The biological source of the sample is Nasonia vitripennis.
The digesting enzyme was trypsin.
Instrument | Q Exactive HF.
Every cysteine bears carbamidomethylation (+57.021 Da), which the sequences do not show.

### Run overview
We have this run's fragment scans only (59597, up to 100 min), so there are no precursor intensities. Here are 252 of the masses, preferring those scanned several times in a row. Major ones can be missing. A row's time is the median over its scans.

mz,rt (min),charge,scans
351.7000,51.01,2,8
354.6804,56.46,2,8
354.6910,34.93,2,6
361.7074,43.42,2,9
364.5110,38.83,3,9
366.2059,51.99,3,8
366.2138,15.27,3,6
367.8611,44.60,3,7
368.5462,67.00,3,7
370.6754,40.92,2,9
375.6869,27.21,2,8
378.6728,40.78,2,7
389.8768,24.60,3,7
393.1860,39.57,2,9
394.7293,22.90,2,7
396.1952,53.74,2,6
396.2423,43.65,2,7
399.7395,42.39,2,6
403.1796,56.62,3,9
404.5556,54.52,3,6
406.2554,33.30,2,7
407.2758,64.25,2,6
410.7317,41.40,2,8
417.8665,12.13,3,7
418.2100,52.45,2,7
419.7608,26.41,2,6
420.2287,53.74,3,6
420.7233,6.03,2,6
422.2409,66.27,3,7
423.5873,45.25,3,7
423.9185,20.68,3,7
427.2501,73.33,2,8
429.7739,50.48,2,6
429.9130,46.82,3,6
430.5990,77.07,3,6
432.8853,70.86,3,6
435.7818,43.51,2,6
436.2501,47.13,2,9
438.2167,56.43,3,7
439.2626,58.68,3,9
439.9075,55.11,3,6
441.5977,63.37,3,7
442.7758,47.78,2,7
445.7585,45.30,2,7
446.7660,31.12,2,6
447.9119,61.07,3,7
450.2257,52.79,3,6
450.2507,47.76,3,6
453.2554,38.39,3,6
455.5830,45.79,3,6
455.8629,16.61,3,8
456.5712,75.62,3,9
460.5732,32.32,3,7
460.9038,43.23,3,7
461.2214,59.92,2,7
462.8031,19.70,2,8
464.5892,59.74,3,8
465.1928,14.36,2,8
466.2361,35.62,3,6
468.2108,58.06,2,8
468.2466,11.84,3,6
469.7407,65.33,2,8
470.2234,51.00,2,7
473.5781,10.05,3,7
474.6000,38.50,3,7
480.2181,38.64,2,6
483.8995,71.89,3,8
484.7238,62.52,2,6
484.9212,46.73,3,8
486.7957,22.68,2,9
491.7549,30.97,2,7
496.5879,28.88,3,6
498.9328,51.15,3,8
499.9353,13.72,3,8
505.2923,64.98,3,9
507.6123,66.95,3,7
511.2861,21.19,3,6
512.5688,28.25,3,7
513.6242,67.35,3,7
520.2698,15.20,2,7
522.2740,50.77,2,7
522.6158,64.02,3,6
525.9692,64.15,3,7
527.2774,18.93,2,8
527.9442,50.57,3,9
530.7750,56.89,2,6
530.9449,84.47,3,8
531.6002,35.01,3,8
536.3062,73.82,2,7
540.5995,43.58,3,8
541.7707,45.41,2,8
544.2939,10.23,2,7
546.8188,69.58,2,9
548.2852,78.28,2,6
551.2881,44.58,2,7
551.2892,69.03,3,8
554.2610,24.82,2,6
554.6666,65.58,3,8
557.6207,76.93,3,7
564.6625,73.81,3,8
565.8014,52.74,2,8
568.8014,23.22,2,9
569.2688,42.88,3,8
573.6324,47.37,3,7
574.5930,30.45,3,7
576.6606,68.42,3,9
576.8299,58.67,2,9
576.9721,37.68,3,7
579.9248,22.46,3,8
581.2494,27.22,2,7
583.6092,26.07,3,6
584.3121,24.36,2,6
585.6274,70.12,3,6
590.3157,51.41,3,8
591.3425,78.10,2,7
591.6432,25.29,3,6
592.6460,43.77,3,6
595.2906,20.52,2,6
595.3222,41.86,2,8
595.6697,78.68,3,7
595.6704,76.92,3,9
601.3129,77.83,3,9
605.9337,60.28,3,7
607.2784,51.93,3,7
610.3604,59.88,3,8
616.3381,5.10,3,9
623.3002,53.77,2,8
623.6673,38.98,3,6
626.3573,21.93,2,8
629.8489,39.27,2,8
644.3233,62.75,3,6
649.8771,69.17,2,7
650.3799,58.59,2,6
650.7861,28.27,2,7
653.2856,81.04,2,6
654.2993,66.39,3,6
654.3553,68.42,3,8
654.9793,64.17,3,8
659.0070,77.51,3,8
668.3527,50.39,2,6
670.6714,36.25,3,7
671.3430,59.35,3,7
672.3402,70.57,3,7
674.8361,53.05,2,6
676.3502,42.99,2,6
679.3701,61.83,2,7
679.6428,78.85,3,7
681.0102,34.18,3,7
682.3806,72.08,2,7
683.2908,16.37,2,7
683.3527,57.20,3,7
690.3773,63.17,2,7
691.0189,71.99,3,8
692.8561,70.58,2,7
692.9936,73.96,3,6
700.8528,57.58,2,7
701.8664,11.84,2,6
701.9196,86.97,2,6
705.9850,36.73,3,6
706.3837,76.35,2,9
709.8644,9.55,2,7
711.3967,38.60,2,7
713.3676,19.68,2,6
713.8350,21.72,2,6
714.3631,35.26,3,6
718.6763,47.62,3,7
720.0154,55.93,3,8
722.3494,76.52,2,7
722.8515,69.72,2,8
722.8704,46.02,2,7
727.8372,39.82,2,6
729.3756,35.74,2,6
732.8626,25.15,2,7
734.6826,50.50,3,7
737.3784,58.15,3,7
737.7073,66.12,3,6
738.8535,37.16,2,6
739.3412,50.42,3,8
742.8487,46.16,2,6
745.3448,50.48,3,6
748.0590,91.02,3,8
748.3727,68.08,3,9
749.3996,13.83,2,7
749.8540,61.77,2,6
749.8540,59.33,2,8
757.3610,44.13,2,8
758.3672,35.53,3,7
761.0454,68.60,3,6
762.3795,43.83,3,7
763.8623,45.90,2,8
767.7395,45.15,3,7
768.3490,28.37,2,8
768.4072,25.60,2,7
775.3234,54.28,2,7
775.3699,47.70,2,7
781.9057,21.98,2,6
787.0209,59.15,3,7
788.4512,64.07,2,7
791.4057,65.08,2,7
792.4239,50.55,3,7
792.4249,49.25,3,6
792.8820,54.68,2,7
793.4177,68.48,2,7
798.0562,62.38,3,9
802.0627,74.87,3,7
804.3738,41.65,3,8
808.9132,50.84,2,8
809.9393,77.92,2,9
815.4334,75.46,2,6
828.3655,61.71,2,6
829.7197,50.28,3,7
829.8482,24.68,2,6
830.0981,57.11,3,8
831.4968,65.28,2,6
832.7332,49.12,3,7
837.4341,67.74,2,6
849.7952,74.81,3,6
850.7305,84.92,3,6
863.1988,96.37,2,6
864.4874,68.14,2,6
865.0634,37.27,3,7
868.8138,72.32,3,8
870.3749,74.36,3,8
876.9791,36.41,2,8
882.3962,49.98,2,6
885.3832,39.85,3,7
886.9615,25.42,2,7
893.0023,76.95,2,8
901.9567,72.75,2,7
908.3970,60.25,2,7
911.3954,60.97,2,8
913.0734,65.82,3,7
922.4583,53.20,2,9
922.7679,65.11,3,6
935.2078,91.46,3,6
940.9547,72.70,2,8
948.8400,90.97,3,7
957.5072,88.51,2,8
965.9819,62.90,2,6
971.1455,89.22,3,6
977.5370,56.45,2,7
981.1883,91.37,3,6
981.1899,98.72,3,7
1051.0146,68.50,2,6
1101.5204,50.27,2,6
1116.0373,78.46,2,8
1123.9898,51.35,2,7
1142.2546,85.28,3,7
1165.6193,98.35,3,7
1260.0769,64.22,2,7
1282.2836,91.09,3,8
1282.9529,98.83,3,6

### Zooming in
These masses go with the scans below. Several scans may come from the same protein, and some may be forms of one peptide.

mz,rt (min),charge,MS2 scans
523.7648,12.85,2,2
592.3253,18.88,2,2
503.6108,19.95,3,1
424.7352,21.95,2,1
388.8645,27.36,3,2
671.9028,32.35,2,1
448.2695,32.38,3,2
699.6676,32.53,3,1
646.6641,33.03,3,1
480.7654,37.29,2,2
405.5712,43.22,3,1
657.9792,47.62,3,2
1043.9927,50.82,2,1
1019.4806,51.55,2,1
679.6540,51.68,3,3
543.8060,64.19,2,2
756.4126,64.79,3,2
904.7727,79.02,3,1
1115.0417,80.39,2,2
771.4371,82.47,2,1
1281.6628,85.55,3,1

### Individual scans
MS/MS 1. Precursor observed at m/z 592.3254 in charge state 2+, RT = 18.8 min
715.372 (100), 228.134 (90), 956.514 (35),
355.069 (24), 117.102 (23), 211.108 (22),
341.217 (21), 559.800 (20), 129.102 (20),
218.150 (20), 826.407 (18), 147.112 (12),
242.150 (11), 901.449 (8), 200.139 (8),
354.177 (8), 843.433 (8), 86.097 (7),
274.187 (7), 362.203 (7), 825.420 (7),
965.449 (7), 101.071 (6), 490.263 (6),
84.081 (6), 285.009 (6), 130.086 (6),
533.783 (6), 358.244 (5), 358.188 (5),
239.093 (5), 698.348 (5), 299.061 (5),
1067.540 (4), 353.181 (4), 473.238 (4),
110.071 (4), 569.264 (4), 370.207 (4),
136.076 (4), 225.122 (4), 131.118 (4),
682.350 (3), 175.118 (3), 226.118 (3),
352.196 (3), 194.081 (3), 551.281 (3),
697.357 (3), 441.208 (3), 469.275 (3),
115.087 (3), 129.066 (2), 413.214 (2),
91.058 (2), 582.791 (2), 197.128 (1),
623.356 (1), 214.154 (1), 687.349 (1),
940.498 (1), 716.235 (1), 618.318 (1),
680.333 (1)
Assignment: VQLQPQQSQK
Posterior probability: 0.99
Peak identities: y1 +K (147.112); y3 +SQ (362.203); y4 +Q (490.263); y5 +Q (618.318); y6 +P (715.372); y6^2+ (358.188); y7 +Q (843.433); y8 +L (956.514); b2 +VQ (228.134); b3 +L (341.217); b4 +Q (469.275); y1-18 (129.102); y1-17 (130.086); y4-17 (473.238); y6-18 (697.357); y6-17 (698.348); y7-18 (825.420); y7-17 (826.407); y7-18^2+ (413.214); y9-17 (1067.540); y9-18^2+ (533.783); b2-17 (211.108); a2 (200.139); int(QL-28) (214.154); int(QP) (226.118); int(QL) (242.150); int(QPQ) (354.177); int(QLQ) (370.207); int(PQQS) (441.208); int(PQQSQ) (569.264); imm. K-17 (84.081); imm. L/I (86.097); imm. Q (101.071)

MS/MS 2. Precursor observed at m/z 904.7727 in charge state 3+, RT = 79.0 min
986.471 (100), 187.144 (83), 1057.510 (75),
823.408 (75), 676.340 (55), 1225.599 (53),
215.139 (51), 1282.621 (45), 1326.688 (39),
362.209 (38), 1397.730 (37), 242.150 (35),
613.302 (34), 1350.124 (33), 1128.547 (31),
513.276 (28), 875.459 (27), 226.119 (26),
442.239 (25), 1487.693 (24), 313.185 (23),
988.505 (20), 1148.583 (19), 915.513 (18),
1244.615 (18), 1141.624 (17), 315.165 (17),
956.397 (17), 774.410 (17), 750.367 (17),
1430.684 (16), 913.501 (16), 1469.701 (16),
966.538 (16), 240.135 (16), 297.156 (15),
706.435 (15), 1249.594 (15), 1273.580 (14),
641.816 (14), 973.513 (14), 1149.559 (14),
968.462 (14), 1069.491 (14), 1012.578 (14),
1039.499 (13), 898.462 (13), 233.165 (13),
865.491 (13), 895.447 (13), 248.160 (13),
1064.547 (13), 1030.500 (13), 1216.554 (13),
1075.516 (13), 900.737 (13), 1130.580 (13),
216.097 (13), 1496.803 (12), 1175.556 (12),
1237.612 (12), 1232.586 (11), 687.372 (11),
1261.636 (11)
Assignment: TLFIKDFTYDGEGPAAYFYAGHTK
Posterior probability: 0.99
Peak identities: y2 +TK (248.160); y4 +GH (442.239); y5 +A (513.276); y6 +Y (676.340); y7 +F (823.408); y8 +Y (986.471); y9 +A (1057.510); y10 +A (1128.547); y11 +P (1225.599); y11^2+ (613.302); y12 +G (1282.621); y12^2+ (641.816); y22^2+ (1249.594); b2 +TL (215.139); b3 +F (362.209); b10 (1244.615); b12 +GE (1430.684); b13 +G (1487.693); y8-18 (968.462); y9-18 (1039.499); b13-18 (1469.701); a2 (187.144); int(GPA) (226.119); int(PAA) (240.135); int(GPAA) (297.156)

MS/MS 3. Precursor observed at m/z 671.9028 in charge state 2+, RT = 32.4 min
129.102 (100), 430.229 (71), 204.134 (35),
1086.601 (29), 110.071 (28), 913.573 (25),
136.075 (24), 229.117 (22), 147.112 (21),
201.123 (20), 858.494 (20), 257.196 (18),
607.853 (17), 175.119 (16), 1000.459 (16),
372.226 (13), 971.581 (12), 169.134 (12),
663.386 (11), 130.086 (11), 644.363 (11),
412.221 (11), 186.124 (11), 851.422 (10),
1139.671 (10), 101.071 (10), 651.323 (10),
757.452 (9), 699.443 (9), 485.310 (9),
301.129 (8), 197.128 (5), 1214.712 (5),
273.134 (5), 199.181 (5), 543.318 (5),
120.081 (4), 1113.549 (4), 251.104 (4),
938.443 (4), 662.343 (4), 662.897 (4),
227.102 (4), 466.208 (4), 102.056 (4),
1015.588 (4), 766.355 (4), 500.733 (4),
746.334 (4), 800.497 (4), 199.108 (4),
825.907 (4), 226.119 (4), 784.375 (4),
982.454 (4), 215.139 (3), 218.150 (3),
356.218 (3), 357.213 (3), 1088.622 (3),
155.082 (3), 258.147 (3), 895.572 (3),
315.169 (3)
Assignment: KKDITLTLPEGK
Posterior probability: 0.99
Peak identities: y1 +K (147.112); y2 +G (204.134); y4 +PE (430.229); y5 +L (543.318); y6 +T (644.363); y7 +L (757.452); y8 +T (858.494); y9 +I (971.581); y10 +D (1086.601); y11 +K (1214.712); y11^2+ (607.853); b2 +KK (257.196); b3 +D (372.226); b4 +I (485.310); b6 +TL (699.443); b7 +T (800.497); b8 +L (913.573); b10 +PE (1139.671); y1-18 (129.102); y1-17 (130.086); y2-18 (186.124); y3-18 (315.169); y4-18 (412.221); b8-18 (895.572); prec-18^2+ (662.897); prec-17^2+ (663.386); int(IT-18) (197.128); int(PE-28) (199.108); int(DI-28) (201.123); int(IT) (215.139); int(PE) (227.102); int(DI) (229.117); int(KDI) (357.213); imm. E (102.056)

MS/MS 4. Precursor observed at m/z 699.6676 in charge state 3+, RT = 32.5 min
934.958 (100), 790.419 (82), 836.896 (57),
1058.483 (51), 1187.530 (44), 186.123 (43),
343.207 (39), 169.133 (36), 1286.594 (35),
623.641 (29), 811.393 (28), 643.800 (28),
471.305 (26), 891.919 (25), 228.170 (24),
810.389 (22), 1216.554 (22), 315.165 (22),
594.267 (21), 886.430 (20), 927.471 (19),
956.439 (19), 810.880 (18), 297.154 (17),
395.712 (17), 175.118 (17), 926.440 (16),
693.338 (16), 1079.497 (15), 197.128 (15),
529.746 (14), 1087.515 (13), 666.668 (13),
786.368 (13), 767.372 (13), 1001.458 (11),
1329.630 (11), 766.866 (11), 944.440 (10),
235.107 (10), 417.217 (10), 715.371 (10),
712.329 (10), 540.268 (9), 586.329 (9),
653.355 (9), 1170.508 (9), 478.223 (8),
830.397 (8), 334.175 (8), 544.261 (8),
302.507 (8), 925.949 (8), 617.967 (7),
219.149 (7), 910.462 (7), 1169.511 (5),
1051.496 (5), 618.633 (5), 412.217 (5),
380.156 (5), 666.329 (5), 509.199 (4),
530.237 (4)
Assignment: GKEYSFVVEGGNDEDKPAR
Posterior probability: 0.99
Peak identities: y1 +R (175.118); y3 +PA (343.207); y4 +K (471.305); y5 +D (586.329); y6 +E (715.371); y7 +D (830.397); y8 +N (944.440); y9 +G (1001.458); y10 +G (1058.483); y10^2+ (529.746); y11 +E (1187.530); y11^2+ (594.267); y12 +V (1286.594); y12^2+ (643.800); y13^2+ +V (693.338); y14^2+ +F (766.866); y15^2+ +S (810.389); y16^2+ +Y (891.919); y17^2+ +E (956.439); b2 +GK (186.123); b3 +E (315.165); b4 +Y (478.223); b6 +SF (712.329); b7 +V (811.393); b8 +V (910.462); y11-18 (1169.511); y11-17 (1170.508); b3-18 (297.154); b10-17 (1079.497); int(SF) (235.107); int(SFV) (334.175); int(DKPA) (412.217); y14^2+ iso1 (767.372)
Another precursor seems to contribute: VKPVTNQIECHPYLNQR/3 at m/z 699.36, with b2 (228.170); y3 (417.217); y6 (790.419); y7 (927.471); y9 (1216.554); y10 (1329.630)

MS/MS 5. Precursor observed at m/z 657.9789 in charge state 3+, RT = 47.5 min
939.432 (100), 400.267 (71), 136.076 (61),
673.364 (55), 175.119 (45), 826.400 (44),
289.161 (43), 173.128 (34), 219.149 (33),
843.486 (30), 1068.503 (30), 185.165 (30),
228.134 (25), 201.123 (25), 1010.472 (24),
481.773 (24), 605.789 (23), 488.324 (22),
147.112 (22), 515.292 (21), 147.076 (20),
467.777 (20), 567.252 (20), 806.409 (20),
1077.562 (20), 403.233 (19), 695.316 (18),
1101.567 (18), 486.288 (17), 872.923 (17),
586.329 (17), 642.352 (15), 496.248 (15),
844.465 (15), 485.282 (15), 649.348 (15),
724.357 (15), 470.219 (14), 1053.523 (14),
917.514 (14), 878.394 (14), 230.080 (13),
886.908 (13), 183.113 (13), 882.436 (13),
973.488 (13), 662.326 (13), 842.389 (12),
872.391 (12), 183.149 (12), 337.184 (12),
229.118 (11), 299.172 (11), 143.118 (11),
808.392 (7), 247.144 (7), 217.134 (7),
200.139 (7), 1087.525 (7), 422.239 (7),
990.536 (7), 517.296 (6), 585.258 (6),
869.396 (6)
Assignment: LDNNQYM[+15.9949]SFGLSADPKR
Posterior probability: 0.99
Peak identities: y1 +R (175.119); y3 +PK (400.267); y4 +D (515.292); y5 +A (586.329); y6 +S (673.364); y6^2+ (337.184); y8^2+ +GL (422.239); y9 +F (990.536); y10 +S (1077.562); b2 +LD (229.118); b5 +NNQ (585.258); b5-18 (567.252); a2 (201.123); imm. Y (136.076)

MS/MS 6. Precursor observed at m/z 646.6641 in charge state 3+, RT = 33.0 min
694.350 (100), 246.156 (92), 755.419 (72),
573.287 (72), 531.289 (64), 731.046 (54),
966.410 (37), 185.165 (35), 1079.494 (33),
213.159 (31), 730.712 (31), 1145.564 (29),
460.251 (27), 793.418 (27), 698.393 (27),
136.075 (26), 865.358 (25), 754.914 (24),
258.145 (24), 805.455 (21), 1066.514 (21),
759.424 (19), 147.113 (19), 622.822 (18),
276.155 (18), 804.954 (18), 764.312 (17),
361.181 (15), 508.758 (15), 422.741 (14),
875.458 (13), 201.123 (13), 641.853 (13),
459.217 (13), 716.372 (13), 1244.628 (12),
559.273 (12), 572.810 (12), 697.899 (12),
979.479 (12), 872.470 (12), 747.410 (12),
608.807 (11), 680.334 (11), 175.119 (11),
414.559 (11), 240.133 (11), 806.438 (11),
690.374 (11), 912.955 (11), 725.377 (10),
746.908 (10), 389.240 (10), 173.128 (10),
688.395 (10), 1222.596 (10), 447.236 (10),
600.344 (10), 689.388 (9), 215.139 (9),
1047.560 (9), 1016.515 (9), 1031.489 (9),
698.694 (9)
Assignment: LSQLHHGVSGEVYAVDAR
Posterior probability: 0.99
Peak identities: y1 +R (175.119); y2 +A (246.156); y3 +D (361.181); y4 +V (460.251); y5 +A (531.289); y6 +Y (694.350); y7 +V (793.418); y9 +GE (979.479); y10 +S (1066.514); y12 +GV (1222.596); y13^2+ +H (680.334); y17^2+ (912.955); b2 +LS (201.123); b6 (716.372); b8 +GV (872.470); b10 +SG (1016.515); b10^2+ (508.758); b11 +E (1145.564); b11^2+ (573.287); b12 +V (1244.628); b12^2+ (622.822); a2 (173.128); imm. Y (136.075)

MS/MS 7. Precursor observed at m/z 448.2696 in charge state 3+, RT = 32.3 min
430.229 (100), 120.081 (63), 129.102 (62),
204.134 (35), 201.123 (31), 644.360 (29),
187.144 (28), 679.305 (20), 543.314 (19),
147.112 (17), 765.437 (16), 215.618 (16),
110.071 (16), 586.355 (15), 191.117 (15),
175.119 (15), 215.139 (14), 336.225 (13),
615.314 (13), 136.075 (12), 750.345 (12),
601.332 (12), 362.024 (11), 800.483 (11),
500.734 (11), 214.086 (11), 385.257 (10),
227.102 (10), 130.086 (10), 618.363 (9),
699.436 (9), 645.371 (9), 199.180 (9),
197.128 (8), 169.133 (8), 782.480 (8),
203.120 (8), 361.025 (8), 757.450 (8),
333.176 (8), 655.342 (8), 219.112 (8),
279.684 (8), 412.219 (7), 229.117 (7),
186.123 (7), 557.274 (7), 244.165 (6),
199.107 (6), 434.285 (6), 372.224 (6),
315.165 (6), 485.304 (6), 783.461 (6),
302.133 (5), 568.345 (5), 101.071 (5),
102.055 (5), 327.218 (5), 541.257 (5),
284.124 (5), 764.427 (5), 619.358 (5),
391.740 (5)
Same neutral mass as scan 3, in a different charge state and at about the same time. The peaks in common include scan 3's b6, b7, y1, y2, y4, y5, y6 and y7.
Assignment: KKDITLTLPEGK
Posterior probability: 0.99
Peak identities: y1 +K (147.112); y2 +G (204.134); y3 +E (333.176); y4 +P (430.229); y4^2+ (215.618); y5 +L (543.314); y6 +T (644.360); y7 +L (757.450); b2^2+ +KK (129.102); b3 +D (372.224); b4 +I (485.304); b5 +T (586.355); b6 +L (699.436); b7 +T (800.483); y1-17 (130.086); y2-18 (186.123); y3-18 (315.165); y4-18 (412.219); b5-18 (568.345); b7-18 (782.480); b7-17 (783.461); b7-18^2+ (391.740); int(IT-28) (187.144); int(IT-18) (197.128); int(PE-28) (199.107); int(DI-28) (201.123); int(IT) (215.139); int(PE) (227.102); int(DI) (229.117); int(PEG) (284.124); imm. E (102.055)

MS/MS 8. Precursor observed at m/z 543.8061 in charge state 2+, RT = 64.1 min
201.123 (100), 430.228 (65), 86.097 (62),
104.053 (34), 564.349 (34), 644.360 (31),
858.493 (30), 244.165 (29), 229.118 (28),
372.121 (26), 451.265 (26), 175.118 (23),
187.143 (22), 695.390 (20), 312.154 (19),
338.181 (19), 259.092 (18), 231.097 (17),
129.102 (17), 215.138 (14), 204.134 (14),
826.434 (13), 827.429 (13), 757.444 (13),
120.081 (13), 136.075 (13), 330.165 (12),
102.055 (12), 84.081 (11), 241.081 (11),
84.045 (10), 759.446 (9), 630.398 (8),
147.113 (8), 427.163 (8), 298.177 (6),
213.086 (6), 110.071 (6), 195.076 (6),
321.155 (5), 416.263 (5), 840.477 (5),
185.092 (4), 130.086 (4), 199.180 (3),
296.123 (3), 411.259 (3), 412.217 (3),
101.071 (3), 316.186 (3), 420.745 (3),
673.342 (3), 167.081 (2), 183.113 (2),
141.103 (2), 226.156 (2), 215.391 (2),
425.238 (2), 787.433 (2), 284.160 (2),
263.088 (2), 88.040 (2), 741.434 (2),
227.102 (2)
Relative to scan 7, this peptide measures about 256.19 Da lighter. Shared peaks include scan 7's y1, y2, y4, y6 and y7. Moved by the same mass: scan 7's b4 to 229.118 (b2 here), b5 to 330.165 (b3 here).
Assignment: DITLTLPEGK
Posterior probability: 0.99
Peak identities: y1 +K (147.113); y2 +G (204.134); y4 +PE (430.228); y6 +TL (644.360); y7 +L (757.444); y8 +T (858.493); b2 +DI (229.118); b3 +T (330.165); y1-18 (129.102); y1-17 (130.086); y4-18 (412.217); y8-18 (840.477); y8-18^2+ (420.745); b3-18 (312.154); b4-18 (425.238); a1 (88.040); a2 (201.123); int(IT-28) (187.143); int(IT) (215.138); int(PE) (227.102); int(TLT-18) (298.177); int(TLT) (316.186); imm. E-18 (84.045); imm. K-17 (84.081); imm. L/I (86.097); imm. E (102.055)
Another precursor seems to contribute: EEMMLLYR/2 at m/z 542.76, with y1 (175.118); b2 (259.092); y2 (338.181); y3 (451.265); y4 (564.349); y5 (695.390); y6 (826.434)

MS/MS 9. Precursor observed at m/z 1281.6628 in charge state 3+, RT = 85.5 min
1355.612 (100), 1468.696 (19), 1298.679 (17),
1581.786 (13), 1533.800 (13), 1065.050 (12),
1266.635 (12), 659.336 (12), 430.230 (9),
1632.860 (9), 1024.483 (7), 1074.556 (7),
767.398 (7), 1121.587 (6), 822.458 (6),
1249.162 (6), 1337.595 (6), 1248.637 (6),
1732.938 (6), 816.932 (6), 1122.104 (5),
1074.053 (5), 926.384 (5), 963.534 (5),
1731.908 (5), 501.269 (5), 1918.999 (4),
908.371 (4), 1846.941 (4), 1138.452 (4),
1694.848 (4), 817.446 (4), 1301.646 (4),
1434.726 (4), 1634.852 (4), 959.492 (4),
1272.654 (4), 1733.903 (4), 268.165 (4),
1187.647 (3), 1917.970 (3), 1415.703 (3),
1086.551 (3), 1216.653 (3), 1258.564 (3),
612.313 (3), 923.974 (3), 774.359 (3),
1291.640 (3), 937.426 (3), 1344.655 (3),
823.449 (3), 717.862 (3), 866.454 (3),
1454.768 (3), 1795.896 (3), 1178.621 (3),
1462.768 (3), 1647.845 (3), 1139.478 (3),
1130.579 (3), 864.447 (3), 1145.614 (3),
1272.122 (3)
Assignment: LEGLSGIHGVSSEPAVVVDAQTLLIPSFSYDGTAPDAK picked at isotope +2
Posterior probability: 0.99
Peak identities: y4 (430.230); y5 +A (501.269); y7 +GT (659.336); y8 +D (774.359); y9 +Y (937.426); y12 +SFS (1258.564); y13 +P (1355.612); y14 +I (1468.696); y15 +L (1581.786); y16 +L (1694.848); y17 +T (1795.896); b9 (864.447); b10 +V (963.534); b13 +SSE (1266.635); b15 +PA (1434.726); b15^2+ (717.862); b16 +V (1533.800); b16^2+ (767.398); b17 +V (1632.860); b17^2+ (816.932); b18 +V (1731.908); b18^2+ (866.454); b19 +D (1846.941); b19^2+ (923.974); b20 +A (1917.970); b20^2+ (959.492); b22^2+ +QT (1074.053); b23^2+ +L (1130.579); y13-18 (1337.595); b13-18 (1248.637); b22-18^2+ (1065.050); b23-18^2+ (1121.587); b23-17^2+ (1122.104); b24-17^2+ (1178.621); int(PAV) (268.165); b22^2+ iso1 (1074.556)

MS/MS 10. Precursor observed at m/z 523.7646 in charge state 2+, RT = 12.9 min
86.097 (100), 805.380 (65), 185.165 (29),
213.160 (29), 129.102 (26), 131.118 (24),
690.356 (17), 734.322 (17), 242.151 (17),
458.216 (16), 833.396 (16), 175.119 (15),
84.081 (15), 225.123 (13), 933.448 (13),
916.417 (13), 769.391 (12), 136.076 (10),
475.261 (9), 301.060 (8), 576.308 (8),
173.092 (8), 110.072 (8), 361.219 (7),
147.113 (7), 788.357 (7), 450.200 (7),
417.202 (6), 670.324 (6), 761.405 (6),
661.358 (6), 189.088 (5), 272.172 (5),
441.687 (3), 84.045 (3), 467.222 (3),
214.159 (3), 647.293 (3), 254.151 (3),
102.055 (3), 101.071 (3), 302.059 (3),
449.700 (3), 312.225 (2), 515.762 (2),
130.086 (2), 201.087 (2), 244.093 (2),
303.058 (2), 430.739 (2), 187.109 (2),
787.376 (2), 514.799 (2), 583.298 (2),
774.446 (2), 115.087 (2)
Assignment: IQDNTNSVR
Posterior probability: 0.99
Peak identities: y1 +R (175.119); y3 +SV (361.219); y4 +N (475.261); y5 +T (576.308); y6 +N (690.356); y7 +D (805.380); y8 +Q (933.448); y8^2+ (467.222); b2 +IQ (242.151); y7-18 (787.376); y7-17 (788.357); y8-17 (916.417); y8-18^2+ (458.216); b2-17 (225.123); int(SV) (187.109); int(QD) (244.093); imm. Q-17 (84.045); imm. L/I (86.097); imm. Q (101.071)

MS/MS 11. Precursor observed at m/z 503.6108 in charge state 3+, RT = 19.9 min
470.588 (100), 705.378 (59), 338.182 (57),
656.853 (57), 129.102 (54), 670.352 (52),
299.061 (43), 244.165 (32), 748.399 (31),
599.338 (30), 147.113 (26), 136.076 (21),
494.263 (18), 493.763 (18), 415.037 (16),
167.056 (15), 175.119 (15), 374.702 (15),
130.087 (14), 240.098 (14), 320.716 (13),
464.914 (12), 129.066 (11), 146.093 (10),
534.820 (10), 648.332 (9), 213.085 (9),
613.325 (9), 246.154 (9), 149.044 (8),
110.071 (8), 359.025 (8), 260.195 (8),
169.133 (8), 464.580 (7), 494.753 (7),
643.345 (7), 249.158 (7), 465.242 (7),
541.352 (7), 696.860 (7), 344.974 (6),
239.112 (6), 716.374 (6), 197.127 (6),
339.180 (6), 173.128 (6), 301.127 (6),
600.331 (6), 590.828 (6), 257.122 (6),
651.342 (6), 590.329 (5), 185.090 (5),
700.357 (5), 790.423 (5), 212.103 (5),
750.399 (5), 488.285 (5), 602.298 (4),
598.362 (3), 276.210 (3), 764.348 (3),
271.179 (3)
Assignment: VPDENGKEVPLRR
Posterior probability: 0.99
Peak identities: y1 +R (175.119); y4 +PLR (541.352); y4^2+ (271.179); y5^2+ +V (320.716); y9^2+ (534.820); y10^2+ +E (599.338); y11^2+ +D (656.853); y12^2+ +P (705.378); y12^3+ (470.588); b2 +VP (197.127); y10-18^2+ (590.329); y10-17^2+ (590.828); y11-17^2+ (648.332); y12-17^2+ (696.860); a2 (169.133)

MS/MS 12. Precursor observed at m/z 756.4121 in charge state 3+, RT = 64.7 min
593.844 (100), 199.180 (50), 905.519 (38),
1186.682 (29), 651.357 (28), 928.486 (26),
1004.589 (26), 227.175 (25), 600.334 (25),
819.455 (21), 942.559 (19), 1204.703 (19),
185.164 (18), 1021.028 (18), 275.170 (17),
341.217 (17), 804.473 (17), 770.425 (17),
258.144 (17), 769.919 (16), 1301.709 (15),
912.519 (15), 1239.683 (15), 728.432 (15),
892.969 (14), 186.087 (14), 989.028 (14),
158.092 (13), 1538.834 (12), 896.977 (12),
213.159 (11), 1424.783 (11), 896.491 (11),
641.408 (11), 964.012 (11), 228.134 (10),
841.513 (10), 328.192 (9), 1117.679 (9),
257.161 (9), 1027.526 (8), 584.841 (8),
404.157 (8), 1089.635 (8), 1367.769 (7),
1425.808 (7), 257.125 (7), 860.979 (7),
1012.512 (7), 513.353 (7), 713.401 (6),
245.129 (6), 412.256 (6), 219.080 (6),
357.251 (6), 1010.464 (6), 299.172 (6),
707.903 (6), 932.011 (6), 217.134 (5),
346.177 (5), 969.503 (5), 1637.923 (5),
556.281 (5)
Assignment: LLNAAM[+15.9949]VNGYSIVTYQRPLK
Posterior probability: 0.99
Peak identities: y3 +PLK (357.251); y4 +R (513.353); y5 +Q (641.408); y6 +Y (804.473); y7 +T (905.519); y8 +V (1004.589); y9 +I (1117.679); y10 +S (1204.703); y11 +Y (1367.769); y12 +G (1424.783); y13 +N (1538.834); y13^2+ (769.919); y14^2+ +V (819.455); y15^2+ +M[+15.9949] (892.969); y16^2+ +A (928.486); y17^2+ +A (964.012); y18^2+ +N (1021.028); b2 +LL (227.175); b3 +N (341.217); b4 +A (412.256); y10-18 (1186.682); y10-18^2+ (593.844); y16-64^2+ (896.491); y17-64^2+ (932.011); y18-64^2+ (989.028); y18-17^2+ (1012.512); a2 (199.180); int(NA-28) (158.092); int(IV-28) (185.164); int(NA) (186.087); int(IV) (213.159); int(AM[+15.9949]) (219.080); int(LN) (228.134); int(NAA) (257.125); int(LNA) (299.172); int(NAAM[+15.9949]) (404.157); y13^2+ iso1 (770.425)

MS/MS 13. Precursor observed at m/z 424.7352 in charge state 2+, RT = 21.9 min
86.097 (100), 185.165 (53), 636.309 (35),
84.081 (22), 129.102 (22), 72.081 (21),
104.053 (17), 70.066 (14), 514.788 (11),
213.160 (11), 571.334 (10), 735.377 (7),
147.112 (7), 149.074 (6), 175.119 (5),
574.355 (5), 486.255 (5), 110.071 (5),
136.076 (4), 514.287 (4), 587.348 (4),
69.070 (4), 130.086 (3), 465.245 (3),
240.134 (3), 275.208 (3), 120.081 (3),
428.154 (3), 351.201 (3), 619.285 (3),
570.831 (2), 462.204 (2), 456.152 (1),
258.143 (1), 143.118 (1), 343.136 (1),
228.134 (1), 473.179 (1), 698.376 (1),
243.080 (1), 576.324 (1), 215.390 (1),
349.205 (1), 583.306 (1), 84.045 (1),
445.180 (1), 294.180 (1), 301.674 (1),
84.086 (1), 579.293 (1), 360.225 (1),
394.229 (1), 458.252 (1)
Assignment: IVGNNGFK
Posterior probability: 0.99
Peak identities: y1 +K (147.112); y2 +F (294.180); y3 +G (351.201); y4 +N (465.245); y5 +N (579.293); y6 +G (636.309); y7 +V (735.377); b2 +IV (213.160); y1-18 (129.102); y1-17 (130.086); y6-17 (619.285); a2 (185.165); int(GNNG) (343.136); imm. V (72.081); imm. K-17 (84.081); imm. L/I (86.097); imm. F (120.081)

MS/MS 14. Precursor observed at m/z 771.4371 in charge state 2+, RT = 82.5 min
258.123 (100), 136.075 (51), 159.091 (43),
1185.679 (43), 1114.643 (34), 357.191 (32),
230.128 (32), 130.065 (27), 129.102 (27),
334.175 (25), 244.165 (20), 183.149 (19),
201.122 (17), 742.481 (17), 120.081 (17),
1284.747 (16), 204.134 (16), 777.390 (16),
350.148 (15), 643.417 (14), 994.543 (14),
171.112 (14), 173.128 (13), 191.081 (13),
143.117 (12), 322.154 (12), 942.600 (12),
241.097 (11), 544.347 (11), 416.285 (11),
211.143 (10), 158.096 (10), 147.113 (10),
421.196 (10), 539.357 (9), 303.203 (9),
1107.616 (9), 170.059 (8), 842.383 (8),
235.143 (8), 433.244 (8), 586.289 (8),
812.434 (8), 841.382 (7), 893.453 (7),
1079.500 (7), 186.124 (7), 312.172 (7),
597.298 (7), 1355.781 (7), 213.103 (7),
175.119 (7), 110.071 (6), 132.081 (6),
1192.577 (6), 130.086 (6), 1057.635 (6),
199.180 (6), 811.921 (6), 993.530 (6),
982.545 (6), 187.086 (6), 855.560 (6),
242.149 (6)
Assignment: WAVAGDSIVVQLVGK
Posterior probability: 0.99
Peak identities: y1 +K (147.113); y2 +G (204.134); y3 +V (303.203); y4 +L (416.285); y5 +Q (544.347); y6 +V (643.417); y7 +V (742.481); y8 +I (855.560); y9 +S (942.600); y10 +D (1057.635); y11 +G (1114.643); y12 +A (1185.679); y13 +V (1284.747); y14 +A (1355.781); b2 +WA (258.123); b3 +V (357.191); y1-18 (129.102); y1-17 (130.086); y2-18 (186.124); a2 (230.128); int(AV-28) (143.117); int(AV) (171.112); int(SI-28) (173.128); int(SI) (201.122); int(QL) (242.149); imm. W (159.091)

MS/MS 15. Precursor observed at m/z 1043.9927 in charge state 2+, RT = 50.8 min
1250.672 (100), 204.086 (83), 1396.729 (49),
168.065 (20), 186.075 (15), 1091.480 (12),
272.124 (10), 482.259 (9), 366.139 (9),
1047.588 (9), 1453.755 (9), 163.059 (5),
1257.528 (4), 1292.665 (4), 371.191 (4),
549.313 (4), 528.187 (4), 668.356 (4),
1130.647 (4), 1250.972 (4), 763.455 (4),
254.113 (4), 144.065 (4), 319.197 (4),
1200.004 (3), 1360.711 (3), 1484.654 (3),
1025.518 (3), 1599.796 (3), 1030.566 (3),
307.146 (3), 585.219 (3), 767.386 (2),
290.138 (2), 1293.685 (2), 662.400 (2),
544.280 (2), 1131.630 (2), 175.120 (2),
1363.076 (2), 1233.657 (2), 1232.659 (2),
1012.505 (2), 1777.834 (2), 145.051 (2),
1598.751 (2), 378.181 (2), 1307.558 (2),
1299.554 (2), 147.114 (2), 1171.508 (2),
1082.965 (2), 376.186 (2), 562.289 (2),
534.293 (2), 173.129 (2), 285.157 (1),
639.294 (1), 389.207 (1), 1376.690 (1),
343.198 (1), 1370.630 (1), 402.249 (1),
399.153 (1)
Assignment: AN[+1038.3751]VTIFAGVR picked at isotope +1
Posterior probability: 0.90
Peak identities: y1 +R (175.120); y4 +AGV (402.249); y5 +F (549.313); y6 +I (662.400); y7 +T (763.455); b3 +ANV (285.157); b5-17 (482.259); HexNAc fragment oxonium (144.065); HexNAc-2H2O oxonium (168.065); HexNAc-H2O oxonium (186.075); HexNAc oxonium (204.086); HexHexNAc oxonium (366.139); Hex2HexNAc oxonium (528.187); Y0 (1047.588); Y1 (1250.672); Y1+Fuc (1396.729); Y2 (1453.755); Y2+Fuc (1599.796)

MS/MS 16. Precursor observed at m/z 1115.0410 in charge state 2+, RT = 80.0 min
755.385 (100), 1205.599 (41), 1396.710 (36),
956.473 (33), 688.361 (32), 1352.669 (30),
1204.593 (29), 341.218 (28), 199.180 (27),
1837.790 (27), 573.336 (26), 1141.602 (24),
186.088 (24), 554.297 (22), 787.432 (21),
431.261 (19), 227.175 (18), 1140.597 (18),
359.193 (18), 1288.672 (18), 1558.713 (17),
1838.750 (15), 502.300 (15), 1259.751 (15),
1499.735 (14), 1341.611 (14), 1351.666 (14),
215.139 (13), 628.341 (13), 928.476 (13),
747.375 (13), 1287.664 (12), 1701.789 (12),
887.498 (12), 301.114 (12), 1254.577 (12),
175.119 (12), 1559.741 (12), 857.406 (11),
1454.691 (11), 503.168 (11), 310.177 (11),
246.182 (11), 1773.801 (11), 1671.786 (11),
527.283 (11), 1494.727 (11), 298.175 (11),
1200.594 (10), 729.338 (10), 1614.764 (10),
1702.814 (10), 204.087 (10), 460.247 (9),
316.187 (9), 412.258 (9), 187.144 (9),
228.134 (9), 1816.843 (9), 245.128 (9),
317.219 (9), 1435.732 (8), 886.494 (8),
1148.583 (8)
Assignment: TLTLECDPGEPGIVTWTPDK
Posterior probability: 0.90
Peak identities: y3 +PDK (359.193); y6 +TWT (747.375); y13 (1396.710); y15 +CD (1671.786); b2 +TL (215.139); b3 +T (316.187); y14-17 (1494.727); b3-18 (298.175); a2 (187.144)
Another precursor seems to contribute: IINADSDFFGNM[+15.9949]VVDAANAVK/2 at m/z 1114.04, with b2 (227.175); y2 (246.182); y3 (317.219); b3 (341.218); b4 (412.258); y4 (431.261); y5 (502.300); b5 (527.283); y6 (573.336); y7 (688.361); b7 (729.338); y8 (787.432); y9 (886.494); y12 (1204.593); y13 (1351.666)

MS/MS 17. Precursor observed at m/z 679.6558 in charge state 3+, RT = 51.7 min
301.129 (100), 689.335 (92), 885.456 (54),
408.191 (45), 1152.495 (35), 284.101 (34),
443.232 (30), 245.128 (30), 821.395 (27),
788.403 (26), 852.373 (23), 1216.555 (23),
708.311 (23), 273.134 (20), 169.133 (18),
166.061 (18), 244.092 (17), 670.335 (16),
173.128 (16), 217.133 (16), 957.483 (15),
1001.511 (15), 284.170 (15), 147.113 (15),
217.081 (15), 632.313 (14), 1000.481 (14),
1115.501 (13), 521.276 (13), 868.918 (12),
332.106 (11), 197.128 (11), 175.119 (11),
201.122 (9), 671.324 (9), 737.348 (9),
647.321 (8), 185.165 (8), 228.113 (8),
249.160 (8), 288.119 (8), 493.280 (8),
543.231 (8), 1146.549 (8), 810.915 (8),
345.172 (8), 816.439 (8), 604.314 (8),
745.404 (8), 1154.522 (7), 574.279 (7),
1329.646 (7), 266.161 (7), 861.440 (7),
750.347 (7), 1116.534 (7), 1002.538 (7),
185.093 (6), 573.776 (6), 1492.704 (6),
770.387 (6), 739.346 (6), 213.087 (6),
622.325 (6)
Assignment: YHPFYITDDPVGGYQHK
Posterior probability: 0.99
Peak identities: y1 +K (147.113); y2 +H (284.170); y5 +GYQ (632.313); y6 +G (689.335); y6^2+ (345.172); y7 +V (788.403); y8 +P (885.456); y8^2+ (443.232); y9 +D (1000.481); y10 +D (1115.501); y11 +T (1216.555); y12 +I (1329.646); y13 +Y (1492.704); y15^2+ +PF (868.918); b2 +YH (301.129); b5 +PFY (708.311); b6 +I (821.395); b9 +TDD (1152.495); y2-18 (266.161); int(PV-28) (169.133); int(DP-28) (185.093); int(PV) (197.128); int(DP) (213.087); int(TD) (217.081); int(PF-28) (217.133); int(PF) (245.128); int(TDD) (332.106); int(PFY) (408.191); int(PFYI) (521.276); int(PFYIT) (622.325); int(PFYITD) (737.348)

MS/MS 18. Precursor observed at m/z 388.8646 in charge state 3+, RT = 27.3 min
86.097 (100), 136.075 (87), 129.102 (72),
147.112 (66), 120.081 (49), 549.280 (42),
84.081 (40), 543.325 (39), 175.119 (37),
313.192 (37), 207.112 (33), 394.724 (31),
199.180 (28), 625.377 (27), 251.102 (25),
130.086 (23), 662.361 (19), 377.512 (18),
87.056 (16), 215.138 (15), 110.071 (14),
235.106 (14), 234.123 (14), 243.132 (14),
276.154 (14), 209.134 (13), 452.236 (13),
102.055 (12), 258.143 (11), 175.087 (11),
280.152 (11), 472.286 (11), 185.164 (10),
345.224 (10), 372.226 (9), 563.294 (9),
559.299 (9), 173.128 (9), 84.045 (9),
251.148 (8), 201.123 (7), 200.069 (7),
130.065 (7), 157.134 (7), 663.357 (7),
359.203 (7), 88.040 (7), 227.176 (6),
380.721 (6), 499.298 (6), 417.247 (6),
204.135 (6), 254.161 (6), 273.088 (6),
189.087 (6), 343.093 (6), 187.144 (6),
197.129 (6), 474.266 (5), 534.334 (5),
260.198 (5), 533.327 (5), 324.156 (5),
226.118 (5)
Assignment: NFDYPRPQK
Posterior probability: 0.99
Peak identities: y1 +K (147.112); y3 +PQ (372.226); y5 +PR (625.377); y5^2+ (313.192); y6^2+ +Y (394.724); y7^2+ +D (452.236); y1-18 (129.102); y1-17 (130.086); y2-17 (258.143); a1 (87.056); a2 (234.123); imm. Q-17 (84.045); imm. K-17 (84.081); imm. D (88.040); imm. F (120.081); imm. Y (136.075)

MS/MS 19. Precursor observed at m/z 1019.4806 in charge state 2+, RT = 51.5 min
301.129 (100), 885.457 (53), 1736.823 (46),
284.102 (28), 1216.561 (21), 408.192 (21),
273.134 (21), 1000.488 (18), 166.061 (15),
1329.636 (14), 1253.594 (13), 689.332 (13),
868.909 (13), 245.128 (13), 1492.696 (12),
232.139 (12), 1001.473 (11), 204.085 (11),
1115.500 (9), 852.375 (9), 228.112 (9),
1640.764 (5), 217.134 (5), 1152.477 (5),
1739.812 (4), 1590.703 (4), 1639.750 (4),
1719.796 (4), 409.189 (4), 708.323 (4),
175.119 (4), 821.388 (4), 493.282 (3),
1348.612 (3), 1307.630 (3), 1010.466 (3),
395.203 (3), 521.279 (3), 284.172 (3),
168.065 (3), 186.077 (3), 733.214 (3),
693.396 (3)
Assignment: YHPFYITDDPVGGYQHK picked at isotope +1
Posterior probability: 0.99
Peak identities: y2 +HK (284.172); y6 (689.332); y8 +PV (885.457); y9 +D (1000.488); y10 +D (1115.500); y11 +T (1216.561); y12 +I (1329.636); y13 +Y (1492.696); y14 +F (1639.750); y15 +P (1736.823); y15^2+ (868.909); b2 +YH (301.129); b5 +PFY (708.323); b6 +I (821.388); b9 +TDD (1152.477); b11 +PV (1348.612); y3-17 (395.203); y15-17 (1719.796); a2 (273.134); prec-17^2+ (1010.466); int(PF-28) (217.134); int(PF) (245.128); int(PFY) (408.192); y14 iso1 (1640.764)

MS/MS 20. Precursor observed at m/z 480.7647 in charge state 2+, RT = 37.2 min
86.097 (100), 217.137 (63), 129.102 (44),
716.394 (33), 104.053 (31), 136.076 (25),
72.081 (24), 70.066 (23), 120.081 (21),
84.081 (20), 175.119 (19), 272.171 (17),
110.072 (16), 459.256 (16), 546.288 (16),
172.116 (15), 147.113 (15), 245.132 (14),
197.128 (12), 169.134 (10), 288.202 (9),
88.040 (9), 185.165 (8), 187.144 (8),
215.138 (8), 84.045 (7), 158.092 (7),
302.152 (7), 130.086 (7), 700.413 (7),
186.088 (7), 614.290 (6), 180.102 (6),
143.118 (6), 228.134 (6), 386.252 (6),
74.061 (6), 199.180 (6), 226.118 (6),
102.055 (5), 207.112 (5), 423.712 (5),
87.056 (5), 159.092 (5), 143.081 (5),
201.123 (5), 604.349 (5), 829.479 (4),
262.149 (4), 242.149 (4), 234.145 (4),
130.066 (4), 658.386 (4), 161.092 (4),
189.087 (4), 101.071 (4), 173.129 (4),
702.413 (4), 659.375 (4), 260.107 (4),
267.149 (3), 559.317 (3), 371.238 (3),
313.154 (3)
Assignment: MLGISPQSK
Posterior probability: 0.99
Peak identities: y1 +K (147.113); y2 +S (234.145); y4 +PQ (459.256); y5 +S (546.288); y6 +I (659.375); y7 +G (716.394); y8 +L (829.479); b2 +ML (245.132); b3 +G (302.152); y1-18 (129.102); y1-17 (130.086); a2 (217.137); int(IS-28) (173.129); int(IS) (201.123); int(PQ) (226.118); imm. P (70.066); imm. Q-17 (84.045); imm. K-17 (84.081); imm. L/I (86.097); imm. Q (101.071); imm. M (104.053)

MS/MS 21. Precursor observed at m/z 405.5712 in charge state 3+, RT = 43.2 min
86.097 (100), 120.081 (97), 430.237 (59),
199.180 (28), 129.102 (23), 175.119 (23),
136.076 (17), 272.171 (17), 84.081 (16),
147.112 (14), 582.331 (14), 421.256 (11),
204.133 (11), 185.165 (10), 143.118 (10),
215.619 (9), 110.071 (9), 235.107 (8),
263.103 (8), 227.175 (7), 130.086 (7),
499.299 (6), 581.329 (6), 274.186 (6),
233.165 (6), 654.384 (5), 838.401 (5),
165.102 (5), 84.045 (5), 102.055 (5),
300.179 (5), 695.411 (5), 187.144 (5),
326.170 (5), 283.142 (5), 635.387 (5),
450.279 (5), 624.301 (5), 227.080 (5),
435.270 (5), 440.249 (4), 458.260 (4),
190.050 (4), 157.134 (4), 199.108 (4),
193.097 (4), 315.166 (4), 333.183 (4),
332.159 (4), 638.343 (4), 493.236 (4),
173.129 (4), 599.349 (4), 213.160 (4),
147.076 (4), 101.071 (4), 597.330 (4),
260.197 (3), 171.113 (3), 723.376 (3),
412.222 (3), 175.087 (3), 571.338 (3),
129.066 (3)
Relative to scan 8, the neutral mass is about 128.09 Da heavier. Recurring here: scan 8's y1, y2 and y4. Shifted by that mass: scan 8's b3 to 458.260 (b4 here).
Assignment: KDITLTLPEGK
Posterior probability: 0.99
Peak identities: y1 +K (147.112); y2 +G (204.133); y3 +E (333.183); y4 +P (430.237); y4^2+ (215.619); b4 (458.260); b5 +L (571.338); y1-18 (129.102); y1-17 (130.086); y3-18 (315.166); y4-18 (412.222); b4-18 (440.249); b6-18 (654.384); imm. E-18 (84.045); imm. K-17 (84.081); imm. L/I (86.097); imm. E (102.055)

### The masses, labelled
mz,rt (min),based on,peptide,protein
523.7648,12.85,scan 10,IQDNTNSVR,Protein Skeletor (A0A7M7QIP1)
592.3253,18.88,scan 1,VQLQPQQSQK,Protein Skeletor (A0A7M7QIP1)
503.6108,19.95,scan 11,VPDENGKEVPLRR,Protein Skeletor (A0A7M7QIP1)
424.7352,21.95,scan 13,IVGNNGFK,Protein Skeletor (A0A7M7QIP1)
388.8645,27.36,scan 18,NFDYPRPQK,Protein Skeletor (A0A7M7QIP1)
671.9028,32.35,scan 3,KKDITLTLPEGK,Protein Skeletor (A0A7M7QIP1)
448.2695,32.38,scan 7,KKDITLTLPEGK,Protein Skeletor (A0A7M7QIP1)
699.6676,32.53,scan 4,GKEYSFVVEGGNDEDKPAR,Protein Skeletor (A0A7M7QIP1)
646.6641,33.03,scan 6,LSQLHHGVSGEVYAVDAR,Protein Skeletor (A0A7M7QIP1)
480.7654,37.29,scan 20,MLGISPQSK,Protein Skeletor (A0A7M7QIP1)
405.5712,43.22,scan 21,KDITLTLPEGK,Protein Skeletor (A0A7M7QIP1)
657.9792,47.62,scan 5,LDNNQYM[+15.9949]SFGLSADPKR,Protein Skeletor (A0A7M7QIP1)
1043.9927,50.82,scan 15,AN[+1038.3751]VTIFAGVR picked at isotope +1,Protein Skeletor (A0A7M7QIP1)
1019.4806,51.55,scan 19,YHPFYITDDPVGGYQHK picked at isotope +1,Protein Skeletor (A0A7M7QIP1)
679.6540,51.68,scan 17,YHPFYITDDPVGGYQHK,Protein Skeletor (A0A7M7QIP1)
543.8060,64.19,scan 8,DITLTLPEGK,Protein Skeletor (A0A7M7QIP1)
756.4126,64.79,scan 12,LLNAAM[+15.9949]VNGYSIVTYQRPLK,Protein Skeletor (A0A7M7QIP1)
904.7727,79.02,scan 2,TLFIKDFTYDGEGPAAYFYAGHTK,Protein Skeletor (A0A7M7QIP1)
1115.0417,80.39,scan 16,TLTLECDPGEPGIVTWTPDK,Protein Skeletor (A0A7M7QIP1)
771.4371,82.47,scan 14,WAVAGDSIVVQLVGK,Protein Skeletor (A0A7M7QIP1)
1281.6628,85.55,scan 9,LEGLSGIHGVSSEPAVVVDAQTLLIPSFSYDGTAPDAK picked at isotope +2,Protein Skeletor (A0A7M7QIP1)

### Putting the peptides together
- Scans 1, 2, 3, 4, 5, 6, 7, 8, 9, 10, 11, 12, 13, 14, 15, 16, 17, 18, 19, 20 and 21: 19 peptides of Protein Skeletor (A0A7M7QIP1). These scans cover residues 44-93, 109-120, 147-193, 209-221, 271-279, 295-326, 371-399, 470-479, 567-602, 608-617 and 655-674 of its 738 residues.